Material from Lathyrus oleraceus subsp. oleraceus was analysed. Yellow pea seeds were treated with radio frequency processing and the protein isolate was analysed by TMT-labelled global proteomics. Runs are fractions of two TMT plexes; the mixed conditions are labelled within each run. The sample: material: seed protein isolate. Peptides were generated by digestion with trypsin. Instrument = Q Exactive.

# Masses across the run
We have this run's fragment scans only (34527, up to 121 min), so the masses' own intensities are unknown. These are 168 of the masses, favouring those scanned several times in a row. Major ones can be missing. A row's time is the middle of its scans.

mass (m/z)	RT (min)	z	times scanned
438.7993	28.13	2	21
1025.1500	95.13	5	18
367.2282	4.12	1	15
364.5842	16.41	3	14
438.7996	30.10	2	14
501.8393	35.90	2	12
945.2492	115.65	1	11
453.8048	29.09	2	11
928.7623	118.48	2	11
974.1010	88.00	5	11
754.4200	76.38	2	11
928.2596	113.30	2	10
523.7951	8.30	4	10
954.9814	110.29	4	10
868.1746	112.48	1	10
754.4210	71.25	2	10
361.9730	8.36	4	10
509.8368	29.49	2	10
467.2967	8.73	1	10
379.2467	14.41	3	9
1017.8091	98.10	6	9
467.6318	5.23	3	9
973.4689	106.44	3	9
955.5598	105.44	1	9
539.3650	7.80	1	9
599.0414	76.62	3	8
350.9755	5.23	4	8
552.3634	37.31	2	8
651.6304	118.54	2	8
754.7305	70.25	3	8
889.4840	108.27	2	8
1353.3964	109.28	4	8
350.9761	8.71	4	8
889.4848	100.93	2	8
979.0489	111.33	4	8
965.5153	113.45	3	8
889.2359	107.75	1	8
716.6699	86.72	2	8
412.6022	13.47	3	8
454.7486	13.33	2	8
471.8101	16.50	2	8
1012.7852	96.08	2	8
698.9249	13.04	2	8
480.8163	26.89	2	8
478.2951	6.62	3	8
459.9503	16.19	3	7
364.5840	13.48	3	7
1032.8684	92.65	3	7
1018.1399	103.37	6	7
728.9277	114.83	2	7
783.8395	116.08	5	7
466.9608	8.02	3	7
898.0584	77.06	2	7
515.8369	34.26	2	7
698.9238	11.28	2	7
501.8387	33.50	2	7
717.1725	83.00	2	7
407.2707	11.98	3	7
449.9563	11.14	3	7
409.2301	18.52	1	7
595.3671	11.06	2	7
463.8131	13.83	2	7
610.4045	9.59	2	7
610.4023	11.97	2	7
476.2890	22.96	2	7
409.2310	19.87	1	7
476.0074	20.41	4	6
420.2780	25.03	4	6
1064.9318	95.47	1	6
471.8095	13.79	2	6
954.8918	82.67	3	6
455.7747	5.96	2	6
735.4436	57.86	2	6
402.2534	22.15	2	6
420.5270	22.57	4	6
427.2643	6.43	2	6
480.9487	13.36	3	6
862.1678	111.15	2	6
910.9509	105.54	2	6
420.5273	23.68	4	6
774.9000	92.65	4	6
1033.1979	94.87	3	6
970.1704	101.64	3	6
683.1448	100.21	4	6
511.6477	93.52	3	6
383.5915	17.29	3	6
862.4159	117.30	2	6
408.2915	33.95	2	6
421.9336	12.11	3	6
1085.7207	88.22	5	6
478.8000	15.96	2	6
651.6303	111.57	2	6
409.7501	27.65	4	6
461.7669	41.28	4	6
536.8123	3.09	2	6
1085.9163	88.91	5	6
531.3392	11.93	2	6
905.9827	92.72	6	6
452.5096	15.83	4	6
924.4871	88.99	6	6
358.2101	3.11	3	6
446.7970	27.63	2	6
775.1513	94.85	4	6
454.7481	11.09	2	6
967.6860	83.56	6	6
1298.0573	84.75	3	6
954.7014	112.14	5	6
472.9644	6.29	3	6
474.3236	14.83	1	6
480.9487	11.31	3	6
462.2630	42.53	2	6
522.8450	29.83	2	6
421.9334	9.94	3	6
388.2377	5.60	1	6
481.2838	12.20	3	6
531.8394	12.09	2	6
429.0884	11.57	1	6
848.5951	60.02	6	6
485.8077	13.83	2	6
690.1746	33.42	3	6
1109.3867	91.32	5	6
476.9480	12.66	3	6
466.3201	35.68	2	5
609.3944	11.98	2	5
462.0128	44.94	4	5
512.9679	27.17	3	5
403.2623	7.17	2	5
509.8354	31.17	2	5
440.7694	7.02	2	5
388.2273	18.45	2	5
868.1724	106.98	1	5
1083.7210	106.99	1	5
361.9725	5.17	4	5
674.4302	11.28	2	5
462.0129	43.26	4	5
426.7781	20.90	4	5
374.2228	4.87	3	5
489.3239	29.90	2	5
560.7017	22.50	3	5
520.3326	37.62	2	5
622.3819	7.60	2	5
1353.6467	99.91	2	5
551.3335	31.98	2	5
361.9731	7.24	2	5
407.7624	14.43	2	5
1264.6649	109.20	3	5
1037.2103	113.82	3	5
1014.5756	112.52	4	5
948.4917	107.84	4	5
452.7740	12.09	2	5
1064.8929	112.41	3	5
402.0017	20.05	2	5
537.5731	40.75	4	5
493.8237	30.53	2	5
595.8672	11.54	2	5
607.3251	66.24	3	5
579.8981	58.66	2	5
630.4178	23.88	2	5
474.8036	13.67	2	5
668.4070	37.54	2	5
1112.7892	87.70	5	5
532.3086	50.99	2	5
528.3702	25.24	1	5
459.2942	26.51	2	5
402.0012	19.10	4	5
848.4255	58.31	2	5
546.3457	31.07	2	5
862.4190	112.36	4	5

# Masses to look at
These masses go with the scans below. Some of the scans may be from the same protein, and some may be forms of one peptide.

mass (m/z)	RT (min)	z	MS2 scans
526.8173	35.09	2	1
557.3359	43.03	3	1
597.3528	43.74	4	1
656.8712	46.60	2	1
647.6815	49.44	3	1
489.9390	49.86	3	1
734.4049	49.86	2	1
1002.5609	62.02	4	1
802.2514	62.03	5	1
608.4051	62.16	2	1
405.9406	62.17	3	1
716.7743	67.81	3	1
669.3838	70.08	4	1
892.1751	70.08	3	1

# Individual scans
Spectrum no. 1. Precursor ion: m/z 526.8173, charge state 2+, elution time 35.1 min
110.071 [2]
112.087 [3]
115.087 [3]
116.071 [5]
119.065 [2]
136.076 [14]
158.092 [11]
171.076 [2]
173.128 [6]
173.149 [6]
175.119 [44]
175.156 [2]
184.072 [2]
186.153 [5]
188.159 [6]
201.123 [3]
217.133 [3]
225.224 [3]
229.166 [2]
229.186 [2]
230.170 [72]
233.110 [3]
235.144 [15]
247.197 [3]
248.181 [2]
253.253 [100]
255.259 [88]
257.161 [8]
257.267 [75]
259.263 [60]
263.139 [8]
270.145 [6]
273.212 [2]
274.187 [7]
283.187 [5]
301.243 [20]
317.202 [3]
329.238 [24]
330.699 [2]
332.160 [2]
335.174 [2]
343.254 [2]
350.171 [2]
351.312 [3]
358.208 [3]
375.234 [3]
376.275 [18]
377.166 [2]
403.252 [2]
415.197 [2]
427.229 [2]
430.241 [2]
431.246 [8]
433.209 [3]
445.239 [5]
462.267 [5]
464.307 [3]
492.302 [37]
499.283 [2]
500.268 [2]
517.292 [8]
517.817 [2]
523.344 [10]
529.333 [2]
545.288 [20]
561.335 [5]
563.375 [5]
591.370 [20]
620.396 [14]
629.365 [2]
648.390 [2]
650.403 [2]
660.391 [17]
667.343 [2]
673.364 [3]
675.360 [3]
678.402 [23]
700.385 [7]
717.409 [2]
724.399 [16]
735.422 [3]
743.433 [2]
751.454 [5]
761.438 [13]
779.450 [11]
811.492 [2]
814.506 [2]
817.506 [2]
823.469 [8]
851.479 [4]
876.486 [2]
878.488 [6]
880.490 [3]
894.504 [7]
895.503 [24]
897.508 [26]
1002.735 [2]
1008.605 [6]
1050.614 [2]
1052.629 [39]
Match: [TMT6plex]-VYVSTVR
Probability: 0.99
Also possible: none close
Protein: folate gamma-glutamyl hydrolase (KIW84_056597, A0A9D4X0Z7)
Explained peaks: 230.170: whole tag | 175.119: y1 | 1052.629: precursor | 492.302: b2 | 329.238: b1 | 678.402: b4 | 591.370: b3 | 301.243: a1 | 660.391: b4-H2O | 724.399: y6 | 136.076: immonium Y | 761.438: b5-H2O | 779.450: b5 | 158.092: y1-NH3 | 257.161: y2-NH3 | 274.187: y2 | 751.454: a5 | 561.335: y5 | 563.375: a3 | 462.267: y4 | 445.239: y4-NH3 | 112.087: immonium R-NH3 | 464.307: a2 | 358.208: y3-NH3 | 375.234: y3 | 350.171: internal-YVS | 332.160: internal-YVS-H2O | 517.817: precursor-H2O^2 | 650.403: a4

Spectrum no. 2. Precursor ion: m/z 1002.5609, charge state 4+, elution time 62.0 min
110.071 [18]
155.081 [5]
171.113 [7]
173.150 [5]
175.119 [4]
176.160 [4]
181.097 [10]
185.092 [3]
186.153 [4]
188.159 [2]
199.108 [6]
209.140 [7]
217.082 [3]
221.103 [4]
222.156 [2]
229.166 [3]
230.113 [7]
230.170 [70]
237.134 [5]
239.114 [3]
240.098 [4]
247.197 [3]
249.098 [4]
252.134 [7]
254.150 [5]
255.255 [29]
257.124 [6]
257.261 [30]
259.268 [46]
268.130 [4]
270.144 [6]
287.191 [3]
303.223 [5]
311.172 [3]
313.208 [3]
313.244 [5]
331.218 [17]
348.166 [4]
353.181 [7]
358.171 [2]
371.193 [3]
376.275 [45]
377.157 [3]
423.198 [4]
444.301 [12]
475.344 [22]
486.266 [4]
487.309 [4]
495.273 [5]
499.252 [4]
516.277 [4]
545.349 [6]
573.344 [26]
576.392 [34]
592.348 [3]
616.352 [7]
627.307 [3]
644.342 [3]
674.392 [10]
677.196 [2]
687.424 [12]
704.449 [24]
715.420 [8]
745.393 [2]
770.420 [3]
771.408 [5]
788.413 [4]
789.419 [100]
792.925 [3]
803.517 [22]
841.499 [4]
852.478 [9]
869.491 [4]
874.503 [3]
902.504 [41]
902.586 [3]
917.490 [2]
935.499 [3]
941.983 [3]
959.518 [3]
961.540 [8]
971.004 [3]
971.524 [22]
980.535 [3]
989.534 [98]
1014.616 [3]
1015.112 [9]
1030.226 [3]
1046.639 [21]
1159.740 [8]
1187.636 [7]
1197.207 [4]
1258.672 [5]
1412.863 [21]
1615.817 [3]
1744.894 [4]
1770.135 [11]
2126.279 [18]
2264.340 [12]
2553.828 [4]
Match: [TMT6plex]-TIETDLSPTATQQQHVEEK[TMT6plex]PGVIGSVVQTVK[TMT6plex]
Probability: 0.99
Also possible: none close
Protein: Late embryogenesis abundant protein ECP63-like domain-containing protein (KIW84_062107, A0A9D5A5D8)
Explained peaks: 789.419: b5 | 989.534: b7 | 230.170: whole tag | 376.275: y1 | 902.504: b6 | 576.392: y3 | 573.344: b3 | 704.449: y4 | 971.524: b7-H2O | 803.517: y5 | 475.344: y2 | 1412.863: y12 | 1046.639: y8 | 110.071: immonium H | 331.218: b1 | 444.301: b2 | 2264.340: y17 | 687.424: y4-NH3 | 1770.135: y13 | 674.392: b4 | 181.097: internal-PT-H2O | 715.420: internal-VEEK[TMT6plex] | 961.540: a7 | 1187.636: b9 | 616.352: internal-EEK[TMT6plex] | 209.140: internal-HV-CO | 230.113: internal-TQ | 252.134: internal-PTA-H2O | 171.113: internal-IG | 199.108: internal-PT | 257.124: internal-QQ | 270.144: internal-PTA | 545.349: a3 | 254.150: internal-PGV | 1258.672: b10 | 155.081: internal-PG | 303.223: a1 | 771.408: b5-H2O | 237.134: internal-HV | 499.252: internal-PTATQ | 487.309: internal-EK[TMT6plex] | 185.092: internal-SP | 371.193: internal-PTAT | 874.503: a6 | 1014.616: y15^2 | 217.082: internal-TD | 902.586: y6 | 627.307: internal-PTATQQ | 358.171: internal-TQQ

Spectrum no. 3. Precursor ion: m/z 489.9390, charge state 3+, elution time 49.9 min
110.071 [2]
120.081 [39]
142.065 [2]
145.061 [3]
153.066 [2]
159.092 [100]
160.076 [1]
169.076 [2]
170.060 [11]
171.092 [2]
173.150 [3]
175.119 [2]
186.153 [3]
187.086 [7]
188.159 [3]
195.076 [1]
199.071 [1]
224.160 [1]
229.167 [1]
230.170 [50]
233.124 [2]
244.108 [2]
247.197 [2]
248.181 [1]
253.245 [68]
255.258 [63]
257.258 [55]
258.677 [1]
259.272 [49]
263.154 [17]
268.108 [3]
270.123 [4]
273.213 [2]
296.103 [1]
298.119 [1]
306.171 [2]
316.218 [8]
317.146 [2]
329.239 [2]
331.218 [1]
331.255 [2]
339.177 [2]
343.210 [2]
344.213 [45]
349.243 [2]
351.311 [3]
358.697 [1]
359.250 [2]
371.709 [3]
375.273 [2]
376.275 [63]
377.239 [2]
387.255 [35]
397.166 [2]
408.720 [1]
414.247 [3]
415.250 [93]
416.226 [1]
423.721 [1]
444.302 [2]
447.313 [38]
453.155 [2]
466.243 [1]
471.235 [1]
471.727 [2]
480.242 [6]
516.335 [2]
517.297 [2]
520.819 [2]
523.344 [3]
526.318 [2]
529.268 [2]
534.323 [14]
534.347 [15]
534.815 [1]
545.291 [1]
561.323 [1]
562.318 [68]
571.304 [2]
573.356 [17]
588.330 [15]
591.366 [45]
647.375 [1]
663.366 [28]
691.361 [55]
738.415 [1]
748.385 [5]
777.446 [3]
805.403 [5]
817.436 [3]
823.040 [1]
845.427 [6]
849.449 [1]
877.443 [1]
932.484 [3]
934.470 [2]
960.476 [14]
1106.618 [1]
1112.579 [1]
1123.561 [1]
Match: [TMT6plex]-NAFEWGSAK[TMT6plex]
Probability: 0.99
Also possible: none close
Protein: folate gamma-glutamyl hydrolase (KIW84_056597, A0A9D4X0Z7)
Explained peaks: 159.092: immonium W | 415.250: b2 | 562.318: b3 | 376.275: y1 | 691.361: b4 | 230.170: whole tag | 591.366: y4 | 344.213: b1 | 120.081: immonium F | 447.313: y2 | 387.255: a2 | 663.366: a4 | 573.356: y4-H2O | 534.347: y3 | 534.323: a3 | 316.218: a1 | 145.061: internal-GS | 777.446: y5 | 516.335: y3-H2O | 934.470: b6 | 244.108: internal-WG | 359.250: y1-NH3 | 224.160: y2^2 | 545.291: b3-NH3 | 877.443: b5 | 849.449: a5

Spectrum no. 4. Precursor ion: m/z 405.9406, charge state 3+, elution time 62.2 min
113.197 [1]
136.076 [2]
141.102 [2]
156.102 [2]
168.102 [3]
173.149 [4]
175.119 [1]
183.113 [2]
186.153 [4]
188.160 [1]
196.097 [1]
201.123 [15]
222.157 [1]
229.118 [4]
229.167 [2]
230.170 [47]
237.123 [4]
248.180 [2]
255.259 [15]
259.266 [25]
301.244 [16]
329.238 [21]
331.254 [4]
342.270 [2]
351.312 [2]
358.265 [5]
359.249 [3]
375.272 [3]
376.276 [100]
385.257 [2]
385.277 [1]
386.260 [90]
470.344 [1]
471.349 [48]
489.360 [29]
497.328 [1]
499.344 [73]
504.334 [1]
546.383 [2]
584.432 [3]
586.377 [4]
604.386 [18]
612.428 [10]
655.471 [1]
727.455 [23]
Match: [TMT6plex]-VGLLDIK[TMT6plex]
Probability: 0.99
Also possible: none close
Protein: Late embryogenesis abundant protein ECP63-like domain-containing protein (KIW84_062107, A0A9D5A5D8)
Explained peaks: 376.276: y1 | 386.260: b2 | 499.344: b3 | 471.349: a3 | 230.170: whole tag | 489.360: y2 | 727.455: b5 | 329.238: b1 | 604.386: y3 | 301.244: a1 | 201.123: internal-LD-CO | 612.428: b4 | 358.265: a2 | 586.377: y3-H2O | 229.118: internal-LD | 584.432: a4 | 359.249: y1-NH3

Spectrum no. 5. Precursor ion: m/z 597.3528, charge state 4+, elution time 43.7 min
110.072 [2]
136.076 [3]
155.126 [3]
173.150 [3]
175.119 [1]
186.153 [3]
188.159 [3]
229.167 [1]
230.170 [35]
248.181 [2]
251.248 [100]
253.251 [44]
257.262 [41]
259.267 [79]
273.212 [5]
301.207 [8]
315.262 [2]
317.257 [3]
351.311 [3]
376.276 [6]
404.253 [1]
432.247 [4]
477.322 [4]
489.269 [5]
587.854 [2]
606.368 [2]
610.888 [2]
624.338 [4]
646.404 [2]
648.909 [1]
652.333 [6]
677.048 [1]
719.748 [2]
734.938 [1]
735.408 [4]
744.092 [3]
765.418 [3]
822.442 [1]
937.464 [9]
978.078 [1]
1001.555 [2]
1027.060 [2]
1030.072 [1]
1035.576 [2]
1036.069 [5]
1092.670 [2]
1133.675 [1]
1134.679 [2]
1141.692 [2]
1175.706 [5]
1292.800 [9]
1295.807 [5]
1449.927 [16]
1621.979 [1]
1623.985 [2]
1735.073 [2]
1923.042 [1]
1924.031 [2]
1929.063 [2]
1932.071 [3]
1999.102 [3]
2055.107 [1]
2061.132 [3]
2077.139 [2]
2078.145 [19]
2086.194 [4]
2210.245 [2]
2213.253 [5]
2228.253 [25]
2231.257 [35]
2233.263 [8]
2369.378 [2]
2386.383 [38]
Match: [TMT6plex]-AMGYLGDK[TMT6plex]K[TMT6plex]EETK[TMT6plex]
Probability: 0.90
Also possible: none close
Protein: Late embryogenesis abundant protein ECP63-like domain-containing protein (KIW84_062107, A0A9D5A5D8)
Explained peaks: 2386.383: precursor | 230.170: whole tag | 1449.927: y6 | 937.464: b7 | 301.207: b1 | 652.333: b4 | 376.276: y1 | 273.212: a1 | 489.269: b3 | 624.338: a4 | 477.322: y2 | 2086.194: y12 | 432.247: b2 | 735.408: y4 | 765.418: b5 | 136.076: immonium Y | 606.368: y3 | 1092.670: y5 | 1735.073: y9 | 822.442: b6 | 1621.979: y8 | 404.253: a2 | 978.078: y11^2

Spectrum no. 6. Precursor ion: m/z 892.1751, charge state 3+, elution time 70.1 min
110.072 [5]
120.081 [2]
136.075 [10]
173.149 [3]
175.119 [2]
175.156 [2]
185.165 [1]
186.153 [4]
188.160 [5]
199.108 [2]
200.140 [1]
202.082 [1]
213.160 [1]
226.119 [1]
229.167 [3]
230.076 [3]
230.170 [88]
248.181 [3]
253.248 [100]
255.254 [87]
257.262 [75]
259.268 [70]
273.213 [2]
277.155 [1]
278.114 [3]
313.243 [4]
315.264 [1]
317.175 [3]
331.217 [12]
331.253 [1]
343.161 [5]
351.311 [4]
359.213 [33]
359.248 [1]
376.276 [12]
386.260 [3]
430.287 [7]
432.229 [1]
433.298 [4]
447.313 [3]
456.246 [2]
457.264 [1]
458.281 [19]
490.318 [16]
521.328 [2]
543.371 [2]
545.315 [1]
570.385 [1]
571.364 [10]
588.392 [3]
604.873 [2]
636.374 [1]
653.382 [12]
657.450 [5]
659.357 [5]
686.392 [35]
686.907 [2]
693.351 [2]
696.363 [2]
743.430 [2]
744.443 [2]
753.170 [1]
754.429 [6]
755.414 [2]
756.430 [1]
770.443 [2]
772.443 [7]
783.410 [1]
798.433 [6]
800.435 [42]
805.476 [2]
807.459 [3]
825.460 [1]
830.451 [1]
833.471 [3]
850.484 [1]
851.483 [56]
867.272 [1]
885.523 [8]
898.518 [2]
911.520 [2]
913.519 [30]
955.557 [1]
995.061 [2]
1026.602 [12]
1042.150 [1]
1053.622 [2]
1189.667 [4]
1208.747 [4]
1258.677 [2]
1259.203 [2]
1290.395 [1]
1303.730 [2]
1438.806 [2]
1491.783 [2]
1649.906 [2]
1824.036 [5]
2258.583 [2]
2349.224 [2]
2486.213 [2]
Match: [TMT6plex]-EVLDNLIYNYK[TMT6plex]PTYGGK[TMT6plex]
Probability: 0.99
Also possible: none close
Protein: folate gamma-glutamyl hydrolase (KIW84_056597, A0A9D4X0Z7)
Explained peaks: 230.170: whole tag | 851.483: y6 | 800.435: b5 | 686.392: b4 | 359.213: b1 | 913.519: b6 | 458.281: b2 | 490.318: y3 | 376.276: y1 | 331.217: a1 | 1026.602: b7 | 653.382: y4 | 136.075: immonium Y | 571.364: b3 | 885.523: a6 | 772.443: a5 | 430.287: a2 | 754.429: y5 | 798.433: internal-YNYK[TMT6plex] | 1824.036: b11 | 343.161: internal-LDN | 1189.667: b8 | 1208.747: y7 | 433.298: y2 | 833.471: y6-H2O | 278.114: internal-YGG | 543.371: a3 | 456.246: internal-LDNL | 995.061: y13^2 | 743.430: y9^2 | 604.873: y7^2 | 359.248: y1-NH3 | 783.410: b5-NH3

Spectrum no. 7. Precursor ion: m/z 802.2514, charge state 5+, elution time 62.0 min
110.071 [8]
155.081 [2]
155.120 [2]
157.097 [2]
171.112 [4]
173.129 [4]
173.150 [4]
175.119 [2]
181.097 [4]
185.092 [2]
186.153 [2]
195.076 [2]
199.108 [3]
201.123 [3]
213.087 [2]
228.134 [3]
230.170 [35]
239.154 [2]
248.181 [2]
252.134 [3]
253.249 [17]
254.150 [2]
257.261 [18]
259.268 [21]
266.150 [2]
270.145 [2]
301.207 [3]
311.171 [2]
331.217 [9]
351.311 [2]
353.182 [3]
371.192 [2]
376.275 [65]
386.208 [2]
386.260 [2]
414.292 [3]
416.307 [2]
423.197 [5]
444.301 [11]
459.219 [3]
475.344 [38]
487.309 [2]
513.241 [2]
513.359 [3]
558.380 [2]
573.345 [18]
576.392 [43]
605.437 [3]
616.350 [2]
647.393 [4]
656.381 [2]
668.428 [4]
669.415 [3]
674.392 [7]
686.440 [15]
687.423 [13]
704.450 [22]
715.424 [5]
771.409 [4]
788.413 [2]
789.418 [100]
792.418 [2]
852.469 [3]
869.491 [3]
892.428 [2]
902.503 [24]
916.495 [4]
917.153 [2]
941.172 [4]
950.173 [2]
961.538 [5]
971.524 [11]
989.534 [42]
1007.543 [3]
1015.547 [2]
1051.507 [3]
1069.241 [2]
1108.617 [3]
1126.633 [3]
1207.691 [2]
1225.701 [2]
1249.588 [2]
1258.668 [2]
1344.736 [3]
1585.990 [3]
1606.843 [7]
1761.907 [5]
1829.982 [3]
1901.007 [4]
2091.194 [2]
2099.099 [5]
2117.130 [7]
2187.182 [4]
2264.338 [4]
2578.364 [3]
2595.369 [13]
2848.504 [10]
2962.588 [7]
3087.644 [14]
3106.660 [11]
Same neutral mass as scan 2, at another charge and at about the same time. Shared peaks include scan 2's b6, b7, b10, y1, y2, y3, y4 and y17.
Match: [TMT6plex]-TIETDLSPTATQQQHVEEK[TMT6plex]PGVIGSVVQTVK[TMT6plex]
Probability: 0.99
Also possible: none close
Protein: Late embryogenesis abundant protein ECP63-like domain-containing protein (KIW84_062107, A0A9D5A5D8)
Explained peaks: 789.418: b5 | 376.275: y1 | 576.392: y3 | 989.534: b7 | 475.344: y2 | 230.170: whole tag | 902.503: b6 | 704.450: y4 | 573.345: b3 | 686.440: y4-H2O | 3087.644: b25-H2O | 687.423: y4-NH3 | 2595.369: b19 | 971.524: b7-H2O | 444.301: b2 | 2848.504: b22 | 331.217: b1 | 110.071: immonium H | 674.392: b4 | 961.538: a7 | 2264.338: y17 | 173.129: internal-LS-CO | 771.409: b5-H2O | 171.112: internal-IG | 181.097: internal-PT-H2O | 201.123: internal-LS | 199.108: internal-PT | 228.134: internal-VQ | 252.134: internal-PTA-H2O | 616.350: internal-EEK[TMT6plex] | 656.381: b4-H2O | 917.153: b21^3 | 185.092: internal-SP | 371.192: internal-PTAT | 155.081: internal-PG | 950.173: b22^3 | 157.097: internal-GV | 270.145: internal-PTA | 416.307: a2 | 1258.668: b10 | 254.150: internal-PGV | 558.380: y3-H2O | 487.309: internal-EK[TMT6plex]

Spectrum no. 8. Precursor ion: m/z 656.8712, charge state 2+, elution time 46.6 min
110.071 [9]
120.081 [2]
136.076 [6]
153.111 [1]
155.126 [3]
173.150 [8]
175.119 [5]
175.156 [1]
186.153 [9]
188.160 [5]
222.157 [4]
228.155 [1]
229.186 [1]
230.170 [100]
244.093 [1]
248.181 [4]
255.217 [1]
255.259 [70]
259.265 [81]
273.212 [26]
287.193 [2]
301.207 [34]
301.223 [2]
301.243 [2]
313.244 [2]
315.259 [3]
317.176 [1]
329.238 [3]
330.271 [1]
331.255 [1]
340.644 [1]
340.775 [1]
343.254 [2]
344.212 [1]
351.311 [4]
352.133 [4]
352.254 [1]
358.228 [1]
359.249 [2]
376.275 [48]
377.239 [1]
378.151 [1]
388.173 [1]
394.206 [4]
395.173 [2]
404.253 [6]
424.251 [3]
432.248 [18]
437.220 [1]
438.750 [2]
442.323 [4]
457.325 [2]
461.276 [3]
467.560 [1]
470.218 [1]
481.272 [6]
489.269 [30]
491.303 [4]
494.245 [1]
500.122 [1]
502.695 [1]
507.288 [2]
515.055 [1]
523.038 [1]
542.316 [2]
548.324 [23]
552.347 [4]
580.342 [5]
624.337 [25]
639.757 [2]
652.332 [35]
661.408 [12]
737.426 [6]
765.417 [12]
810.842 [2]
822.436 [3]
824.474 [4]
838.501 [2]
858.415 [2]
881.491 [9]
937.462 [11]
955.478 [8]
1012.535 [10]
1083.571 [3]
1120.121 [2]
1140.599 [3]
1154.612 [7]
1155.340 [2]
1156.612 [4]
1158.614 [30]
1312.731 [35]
Relative to scan 5, this peptide measures about 1073.65 Da lighter. Shared peaks include scan 5's b1, b2, b3, b4, b5, b6, b7 and y1. Moved by the same mass: that scan's y8 to 548.324 (y3 here), y9 to 661.408 (y4 here), y12 to 1012.535 (y7 here).
Match: [TMT6plex]-AMGYLGDK[TMT6plex]
Probability: 0.99
Also possible: none close
Protein: Late embryogenesis abundant protein ECP63-like domain-containing protein (KIW84_062107, A0A9D5A5D8)
Explained peaks: 230.170: whole tag | 376.275: y1 | 1312.731: precursor | 652.332: b4 | 301.207: b1 | 489.269: b3 | 273.212: a1 | 624.337: a4 | 548.324: y3 | 432.248: b2 | 765.417: b5 | 661.408: y4 | 937.462: b7 | 1012.535: y7 | 881.491: y6 | 404.253: a2 | 737.426: a5 | 136.076: immonium Y | 491.303: y2 | 824.474: y5 | 352.133: internal-MGY | 822.436: b6 | 461.276: a3 | 359.249: y1-NH3

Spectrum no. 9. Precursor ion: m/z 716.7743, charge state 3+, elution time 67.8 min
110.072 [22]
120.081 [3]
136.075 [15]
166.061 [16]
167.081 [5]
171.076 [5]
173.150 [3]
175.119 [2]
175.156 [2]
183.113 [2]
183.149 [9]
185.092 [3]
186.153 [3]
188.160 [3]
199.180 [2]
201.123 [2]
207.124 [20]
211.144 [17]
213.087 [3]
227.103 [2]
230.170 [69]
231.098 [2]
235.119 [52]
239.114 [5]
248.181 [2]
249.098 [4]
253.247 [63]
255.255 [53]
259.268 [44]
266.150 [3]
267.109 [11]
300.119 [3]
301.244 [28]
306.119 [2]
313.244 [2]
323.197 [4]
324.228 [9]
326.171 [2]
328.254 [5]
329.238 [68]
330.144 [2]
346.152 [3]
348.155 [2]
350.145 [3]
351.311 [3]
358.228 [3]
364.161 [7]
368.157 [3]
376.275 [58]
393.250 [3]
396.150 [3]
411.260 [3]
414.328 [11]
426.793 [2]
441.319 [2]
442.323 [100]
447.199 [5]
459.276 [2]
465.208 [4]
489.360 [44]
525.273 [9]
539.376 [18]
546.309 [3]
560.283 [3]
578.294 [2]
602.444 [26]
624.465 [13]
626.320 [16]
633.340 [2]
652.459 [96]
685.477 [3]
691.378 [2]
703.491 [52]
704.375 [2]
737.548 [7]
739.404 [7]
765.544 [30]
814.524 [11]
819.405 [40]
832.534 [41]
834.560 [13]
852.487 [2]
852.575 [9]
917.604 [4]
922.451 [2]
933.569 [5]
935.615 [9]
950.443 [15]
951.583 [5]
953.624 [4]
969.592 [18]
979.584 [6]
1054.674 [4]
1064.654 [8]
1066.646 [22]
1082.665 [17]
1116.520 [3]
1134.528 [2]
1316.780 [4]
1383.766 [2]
Match: [TMT6plex]-VIPLISTEPHETLLK[TMT6plex]
Probability: 0.99
Also possible: none close
Protein: folate gamma-glutamyl hydrolase (KIW84_056597, A0A9D4X0Z7)
Explained peaks: 442.323: b2 | 652.459: b4 | 230.170: whole tag | 329.238: b1 | 376.275: y1 | 235.119: internal-PH | 703.491: y4 | 489.360: y2 | 832.534: y5 | 765.544: b5 | 301.244: a1 | 602.444: y3 | 110.072: immonium H | 1066.646: y7 | 207.124: internal-PH-CO | 539.376: b3 | 969.592: y6 | 211.144: internal-IP | 1082.665: b8 | 624.465: a4 | 834.560: b6-H2O | 414.328: a2 | 267.109: internal-HE | 814.524: y5-H2O | 852.575: b6 | 183.149: internal-IP-CO | 935.615: b7-H2O | 324.228: internal-IPL | 1064.654: b8-H2O | 737.548: a5 | 364.161: internal-EPH | 951.583: y6-H2O | 239.114: internal-HE-CO | 465.208: internal-TEPH | 953.624: b7 | 1054.674: a8 | 249.098: internal-HE-H2O | 1316.780: b10 | 685.477: y4-H2O | 346.152: internal-EPH-H2O | 213.087: internal-TE-H2O | 368.157: internal-HET | 411.260: internal-PLIS | 350.145: internal-HET-H2O | 578.294: internal-PHETL | 691.378: internal-PHETLL | 183.113: internal-IS-H2O | 227.103: internal-EP | 201.123: internal-IS | 231.098: internal-TE | 1383.766: y10

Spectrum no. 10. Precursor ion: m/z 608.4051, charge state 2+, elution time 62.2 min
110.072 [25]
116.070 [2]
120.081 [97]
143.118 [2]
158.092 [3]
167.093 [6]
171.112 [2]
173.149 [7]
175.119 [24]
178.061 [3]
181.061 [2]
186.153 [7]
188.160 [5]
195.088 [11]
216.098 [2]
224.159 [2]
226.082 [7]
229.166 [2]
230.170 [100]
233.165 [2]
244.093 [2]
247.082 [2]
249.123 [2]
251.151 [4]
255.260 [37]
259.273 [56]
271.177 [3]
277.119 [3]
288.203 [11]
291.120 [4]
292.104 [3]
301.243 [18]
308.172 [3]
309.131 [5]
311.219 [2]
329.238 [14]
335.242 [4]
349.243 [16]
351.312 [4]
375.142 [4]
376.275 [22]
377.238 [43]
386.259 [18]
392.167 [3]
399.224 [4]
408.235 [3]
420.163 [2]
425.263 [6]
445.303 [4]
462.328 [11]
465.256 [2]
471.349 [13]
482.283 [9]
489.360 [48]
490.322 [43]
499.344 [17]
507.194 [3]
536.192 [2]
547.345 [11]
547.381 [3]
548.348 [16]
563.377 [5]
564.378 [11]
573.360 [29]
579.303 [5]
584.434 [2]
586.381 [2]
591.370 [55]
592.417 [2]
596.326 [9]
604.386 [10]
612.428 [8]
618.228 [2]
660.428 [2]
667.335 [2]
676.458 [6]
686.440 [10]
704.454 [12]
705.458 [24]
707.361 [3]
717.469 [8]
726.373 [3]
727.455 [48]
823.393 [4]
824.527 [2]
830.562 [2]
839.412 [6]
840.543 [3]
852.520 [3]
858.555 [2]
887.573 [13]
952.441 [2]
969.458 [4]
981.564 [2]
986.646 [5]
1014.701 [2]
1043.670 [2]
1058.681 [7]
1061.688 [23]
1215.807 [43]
The same neutral mass as scan 4, at another charge and at about the same time. Shared peaks include that scan's b1, b2, b3, b4, b5, y1, y2 and y3.
Match: [TMT6plex]-VGLLDIK[TMT6plex]
Probability: 0.99
Also possible: none close
Protein: Late embryogenesis abundant protein ECP63-like domain-containing protein (KIW84_062107, A0A9D5A5D8)
Explained peaks: 230.170: whole tag | 489.360: y2 | 727.455: b5 | 1215.807: precursor | 376.275: y1 | 301.243: a1 | 386.259: b2 | 499.344: b3 | 329.238: b1 | 887.573: y6 | 471.349: a3 | 604.386: y3 | 717.469: y4 | 612.428: b4 | 399.224: internal-GLLD | 840.543: b6 | 830.562: y5 | 586.381: y3-H2O | 584.434: a4
Further peaks fit a co-eluting peptide: [TMT6plex]-FLTLFENENGHIR, 3+, precursor 607.00. Ions: 175.119: y1 | 288.203: y2 | 425.263: y3 | 482.283: y4 | 490.322: b2 | 591.370: b3 | 596.326: y5 | 704.454: b4 | 839.412: y7

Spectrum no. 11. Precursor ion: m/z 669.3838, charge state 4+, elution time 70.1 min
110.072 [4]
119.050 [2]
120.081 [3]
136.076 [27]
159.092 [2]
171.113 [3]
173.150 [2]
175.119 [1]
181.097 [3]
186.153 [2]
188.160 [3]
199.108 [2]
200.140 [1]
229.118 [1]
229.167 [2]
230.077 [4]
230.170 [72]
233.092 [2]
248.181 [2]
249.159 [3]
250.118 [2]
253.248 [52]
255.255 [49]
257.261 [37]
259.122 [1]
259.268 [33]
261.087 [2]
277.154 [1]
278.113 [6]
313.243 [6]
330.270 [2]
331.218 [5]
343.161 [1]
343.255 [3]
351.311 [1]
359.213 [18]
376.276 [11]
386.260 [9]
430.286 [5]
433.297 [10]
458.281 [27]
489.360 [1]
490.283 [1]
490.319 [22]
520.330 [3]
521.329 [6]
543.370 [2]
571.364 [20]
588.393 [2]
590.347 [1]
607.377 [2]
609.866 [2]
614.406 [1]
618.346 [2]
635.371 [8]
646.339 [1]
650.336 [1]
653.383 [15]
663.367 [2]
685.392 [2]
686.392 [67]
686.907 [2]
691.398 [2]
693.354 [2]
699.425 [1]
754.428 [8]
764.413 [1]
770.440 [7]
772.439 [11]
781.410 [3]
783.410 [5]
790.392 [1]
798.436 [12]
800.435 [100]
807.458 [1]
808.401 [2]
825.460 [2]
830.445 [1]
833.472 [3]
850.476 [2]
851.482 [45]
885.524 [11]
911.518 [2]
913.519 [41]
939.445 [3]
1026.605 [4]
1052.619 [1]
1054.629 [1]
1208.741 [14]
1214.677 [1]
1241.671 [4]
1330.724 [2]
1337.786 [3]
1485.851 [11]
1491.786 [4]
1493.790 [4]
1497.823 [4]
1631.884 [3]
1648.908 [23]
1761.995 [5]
Same neutral mass as scan 6, at another charge and at about the same time. The peaks in common include that scan's b7, y1, y2, y3, y4, y5, y6 and y7.
Match: [TMT6plex]-EVLDNLIYNYK[TMT6plex]PTYGGK[TMT6plex]
Probability: 0.99
Also possible: none close
Protein: folate gamma-glutamyl hydrolase (KIW84_056597, A0A9D4X0Z7)
Explained peaks: 800.435: b5 | 230.170: whole tag | 686.392: b4 | 851.482: y6 | 913.519: b6 | 136.076: immonium Y | 458.281: b2 | 1648.908: y10 | 490.319: y3 | 571.364: b3 | 359.213: b1 | 653.383: y4 | 1208.741: y7 | 798.436: internal-YNYK[TMT6plex] | 376.276: y1 | 1485.851: y9 | 885.524: a6 | 772.439: a5 | 433.297: y2 | 754.428: y5 | 635.371: y4-H2O | 521.329: internal-YK[TMT6plex] | 278.113: internal-YN | 1761.995: y11 | 331.218: a1 | 783.410: b5-NH3 | 430.286: a2 | 230.077: internal-DN | 1026.605: b7 | 1631.884: y10-NH3 | 833.472: y6-H2O | 171.113: internal-PT-CO | 181.097: internal-PT-H2O | 249.159: internal-IY-CO | 199.108: internal-PT | 543.370: a3 | 250.118: internal-YN-CO | 343.161: internal-LDN | 277.154: internal-IY | 229.118: internal-LD

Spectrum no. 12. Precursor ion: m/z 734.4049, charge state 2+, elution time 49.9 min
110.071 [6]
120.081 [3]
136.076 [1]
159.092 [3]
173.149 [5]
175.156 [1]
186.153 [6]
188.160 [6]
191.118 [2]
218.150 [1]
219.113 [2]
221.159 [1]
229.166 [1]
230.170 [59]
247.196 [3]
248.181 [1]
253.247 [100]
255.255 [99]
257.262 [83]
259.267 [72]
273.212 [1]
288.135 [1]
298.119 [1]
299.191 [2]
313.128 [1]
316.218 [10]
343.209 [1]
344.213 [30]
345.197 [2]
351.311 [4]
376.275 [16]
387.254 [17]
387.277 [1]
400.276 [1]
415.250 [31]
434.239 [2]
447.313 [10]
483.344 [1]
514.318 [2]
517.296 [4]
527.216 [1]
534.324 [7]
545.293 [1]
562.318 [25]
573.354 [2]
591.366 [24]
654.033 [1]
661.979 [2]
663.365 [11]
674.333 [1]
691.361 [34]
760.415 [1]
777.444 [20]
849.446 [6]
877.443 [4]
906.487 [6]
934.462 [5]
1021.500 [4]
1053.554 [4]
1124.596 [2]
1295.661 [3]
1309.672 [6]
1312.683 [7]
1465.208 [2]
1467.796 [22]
Same neutral mass as scan 3, at another charge and at about the same time. Shared peaks include that scan's b3, b4, b5, b6, y1, y2, y4 and y5.
Match: [TMT6plex]-NAFEWGSAK[TMT6plex]
Probability: 0.99
Also possible: none close
Protein: folate gamma-glutamyl hydrolase (KIW84_056597, A0A9D4X0Z7)
Explained peaks: 230.170: whole tag | 691.361: b4 | 415.250: b2 | 344.213: b1 | 562.318: b3 | 591.366: y4 | 1467.796: precursor | 777.444: y5 | 387.254: a2 | 376.275: y1 | 663.365: a4 | 316.218: a1 | 447.313: y2 | 534.324: a3 | 906.487: y6 | 849.446: a5 | 934.462: b6 | 877.443: b5 | 1021.500: b7 | 1053.554: y7 | 159.092: immonium W | 120.081: immonium F | 1124.596: y8 | 573.354: y4-H2O | 674.333: b4-NH3 | 545.293: b3-NH3 | 760.415: y5-NH3

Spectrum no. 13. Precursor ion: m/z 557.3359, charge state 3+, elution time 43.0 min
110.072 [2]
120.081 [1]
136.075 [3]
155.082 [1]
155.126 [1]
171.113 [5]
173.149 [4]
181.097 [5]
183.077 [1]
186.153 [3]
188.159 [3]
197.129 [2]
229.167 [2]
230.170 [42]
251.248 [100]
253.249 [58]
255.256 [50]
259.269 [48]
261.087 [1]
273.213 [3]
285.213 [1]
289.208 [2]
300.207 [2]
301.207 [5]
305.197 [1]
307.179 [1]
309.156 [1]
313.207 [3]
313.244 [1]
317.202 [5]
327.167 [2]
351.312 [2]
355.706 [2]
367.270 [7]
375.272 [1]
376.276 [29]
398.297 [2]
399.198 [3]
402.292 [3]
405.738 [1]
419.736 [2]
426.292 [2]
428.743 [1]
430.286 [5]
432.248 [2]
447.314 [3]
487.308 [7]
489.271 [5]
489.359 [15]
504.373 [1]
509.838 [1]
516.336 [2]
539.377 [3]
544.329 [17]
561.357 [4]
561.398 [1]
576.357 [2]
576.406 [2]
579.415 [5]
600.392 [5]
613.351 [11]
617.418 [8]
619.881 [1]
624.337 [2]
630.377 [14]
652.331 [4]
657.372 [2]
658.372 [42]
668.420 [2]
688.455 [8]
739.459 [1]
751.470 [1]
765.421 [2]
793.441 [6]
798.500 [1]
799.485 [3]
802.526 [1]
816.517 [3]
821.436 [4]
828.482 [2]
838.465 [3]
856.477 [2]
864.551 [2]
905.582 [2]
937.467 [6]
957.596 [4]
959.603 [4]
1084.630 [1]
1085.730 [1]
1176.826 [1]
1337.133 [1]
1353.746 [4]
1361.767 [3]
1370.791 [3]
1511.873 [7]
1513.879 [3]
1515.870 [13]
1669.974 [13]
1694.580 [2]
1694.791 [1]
Relative to scan 8, this peptide measures about 357.26 Da heavier. Shared peaks include scan 8's b1, b2, b3, b4, b5, b7 and y1. Moved by the same mass: scan 8's y3 to 905.582 (y4 here).
Match: [TMT6plex]-AMGYLGDK[TMT6plex]K[TMT6plex]
Probability: 0.90
Also possible: none close
Protein: Late embryogenesis abundant protein ECP63-like domain-containing protein (KIW84_062107, A0A9D5A5D8)
Explained peaks: 230.170: whole tag | 376.276: y1 | 367.270: y2^2 | 937.467: b7 | 301.207: b1 | 489.271: b3 | 652.331: b4 | 136.075: immonium Y | 273.213: a1 | 905.582: y4 | 624.337: a4 | 765.421: b5 | 432.248: b2 | 619.881: y7^2 | 509.838: y5^2

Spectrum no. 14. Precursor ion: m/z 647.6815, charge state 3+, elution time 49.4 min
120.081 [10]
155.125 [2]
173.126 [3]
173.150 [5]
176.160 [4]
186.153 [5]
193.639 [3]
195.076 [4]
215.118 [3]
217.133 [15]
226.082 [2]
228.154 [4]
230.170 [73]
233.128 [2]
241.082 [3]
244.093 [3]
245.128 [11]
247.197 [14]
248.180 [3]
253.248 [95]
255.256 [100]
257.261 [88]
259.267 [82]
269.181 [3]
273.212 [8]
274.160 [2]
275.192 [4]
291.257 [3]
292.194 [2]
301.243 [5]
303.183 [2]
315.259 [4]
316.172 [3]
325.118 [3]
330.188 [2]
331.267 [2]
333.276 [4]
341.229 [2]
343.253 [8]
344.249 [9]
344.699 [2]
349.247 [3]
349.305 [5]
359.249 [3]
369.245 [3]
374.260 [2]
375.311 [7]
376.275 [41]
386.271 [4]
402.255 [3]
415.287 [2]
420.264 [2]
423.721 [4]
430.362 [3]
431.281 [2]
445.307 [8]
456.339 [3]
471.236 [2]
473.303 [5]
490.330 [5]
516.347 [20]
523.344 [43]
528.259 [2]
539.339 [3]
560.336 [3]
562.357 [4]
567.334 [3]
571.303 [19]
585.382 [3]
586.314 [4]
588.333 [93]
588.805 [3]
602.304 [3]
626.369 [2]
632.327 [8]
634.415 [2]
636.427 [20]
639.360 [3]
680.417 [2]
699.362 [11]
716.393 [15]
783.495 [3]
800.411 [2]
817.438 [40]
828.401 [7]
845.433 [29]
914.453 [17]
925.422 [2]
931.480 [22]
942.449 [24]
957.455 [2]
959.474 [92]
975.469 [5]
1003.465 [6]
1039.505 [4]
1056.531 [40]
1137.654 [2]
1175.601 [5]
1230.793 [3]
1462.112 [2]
Match: no peptide assigned

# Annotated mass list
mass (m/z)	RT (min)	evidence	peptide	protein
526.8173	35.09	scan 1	[TMT6plex]-VYVSTVR	folate gamma-glutamyl hydrolase (A0A9D4X0Z7)
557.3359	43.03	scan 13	[TMT6plex]-AMGYLGDK[TMT6plex]K[TMT6plex]	Late embryogenesis abundant protein ECP63-like domain-containing protein (A0A9D5A5D8)
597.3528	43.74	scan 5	[TMT6plex]-AMGYLGDK[TMT6plex]K[TMT6plex]EETK[TMT6plex]	Late embryogenesis abundant protein ECP63-like domain-containing protein (A0A9D5A5D8)
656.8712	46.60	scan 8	[TMT6plex]-AMGYLGDK[TMT6plex]	Late embryogenesis abundant protein ECP63-like domain-containing protein (A0A9D5A5D8)
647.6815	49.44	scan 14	not assigned	-
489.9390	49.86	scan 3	[TMT6plex]-NAFEWGSAK[TMT6plex]	folate gamma-glutamyl hydrolase (A0A9D4X0Z7)
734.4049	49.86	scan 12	[TMT6plex]-NAFEWGSAK[TMT6plex]	folate gamma-glutamyl hydrolase (A0A9D4X0Z7)
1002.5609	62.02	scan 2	[TMT6plex]-TIETDLSPTATQQQHVEEK[TMT6plex]PGVIGSVVQTVK[TMT6plex]	Late embryogenesis abundant protein ECP63-like domain-containing protein (A0A9D5A5D8)
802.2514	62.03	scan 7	[TMT6plex]-TIETDLSPTATQQQHVEEK[TMT6plex]PGVIGSVVQTVK[TMT6plex]	Late embryogenesis abundant protein ECP63-like domain-containing protein (A0A9D5A5D8)
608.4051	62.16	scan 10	[TMT6plex]-VGLLDIK[TMT6plex]	Late embryogenesis abundant protein ECP63-like domain-containing protein (A0A9D5A5D8)
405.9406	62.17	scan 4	[TMT6plex]-VGLLDIK[TMT6plex]	Late embryogenesis abundant protein ECP63-like domain-containing protein (A0A9D5A5D8)
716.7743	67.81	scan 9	[TMT6plex]-VIPLISTEPHETLLK[TMT6plex]	folate gamma-glutamyl hydrolase (A0A9D4X0Z7)
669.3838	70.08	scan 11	[TMT6plex]-EVLDNLIYNYK[TMT6plex]PTYGGK[TMT6plex]	folate gamma-glutamyl hydrolase (A0A9D4X0Z7)
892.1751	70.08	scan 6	[TMT6plex]-EVLDNLIYNYK[TMT6plex]PTYGGK[TMT6plex]	folate gamma-glutamyl hydrolase (A0A9D4X0Z7)

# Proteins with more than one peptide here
- Scans 1, 3, 6, 9, 11 and 12: 4 peptides of folate gamma-glutamyl hydrolase (KIW84_056597, A0A9D4X0Z7). These scans cover residues 88-102, 244-250, 266-274 and 307-323 of its 335 residues.
- Scans 2, 4, 5, 7, 8, 10 and 13: 5 peptides of Late embryogenesis abundant protein ECP63-like domain-containing protein (KIW84_062107, A0A9D5A5D8). These scans cover residues 15-45, 244-256 and 365-371 of its 373 residues.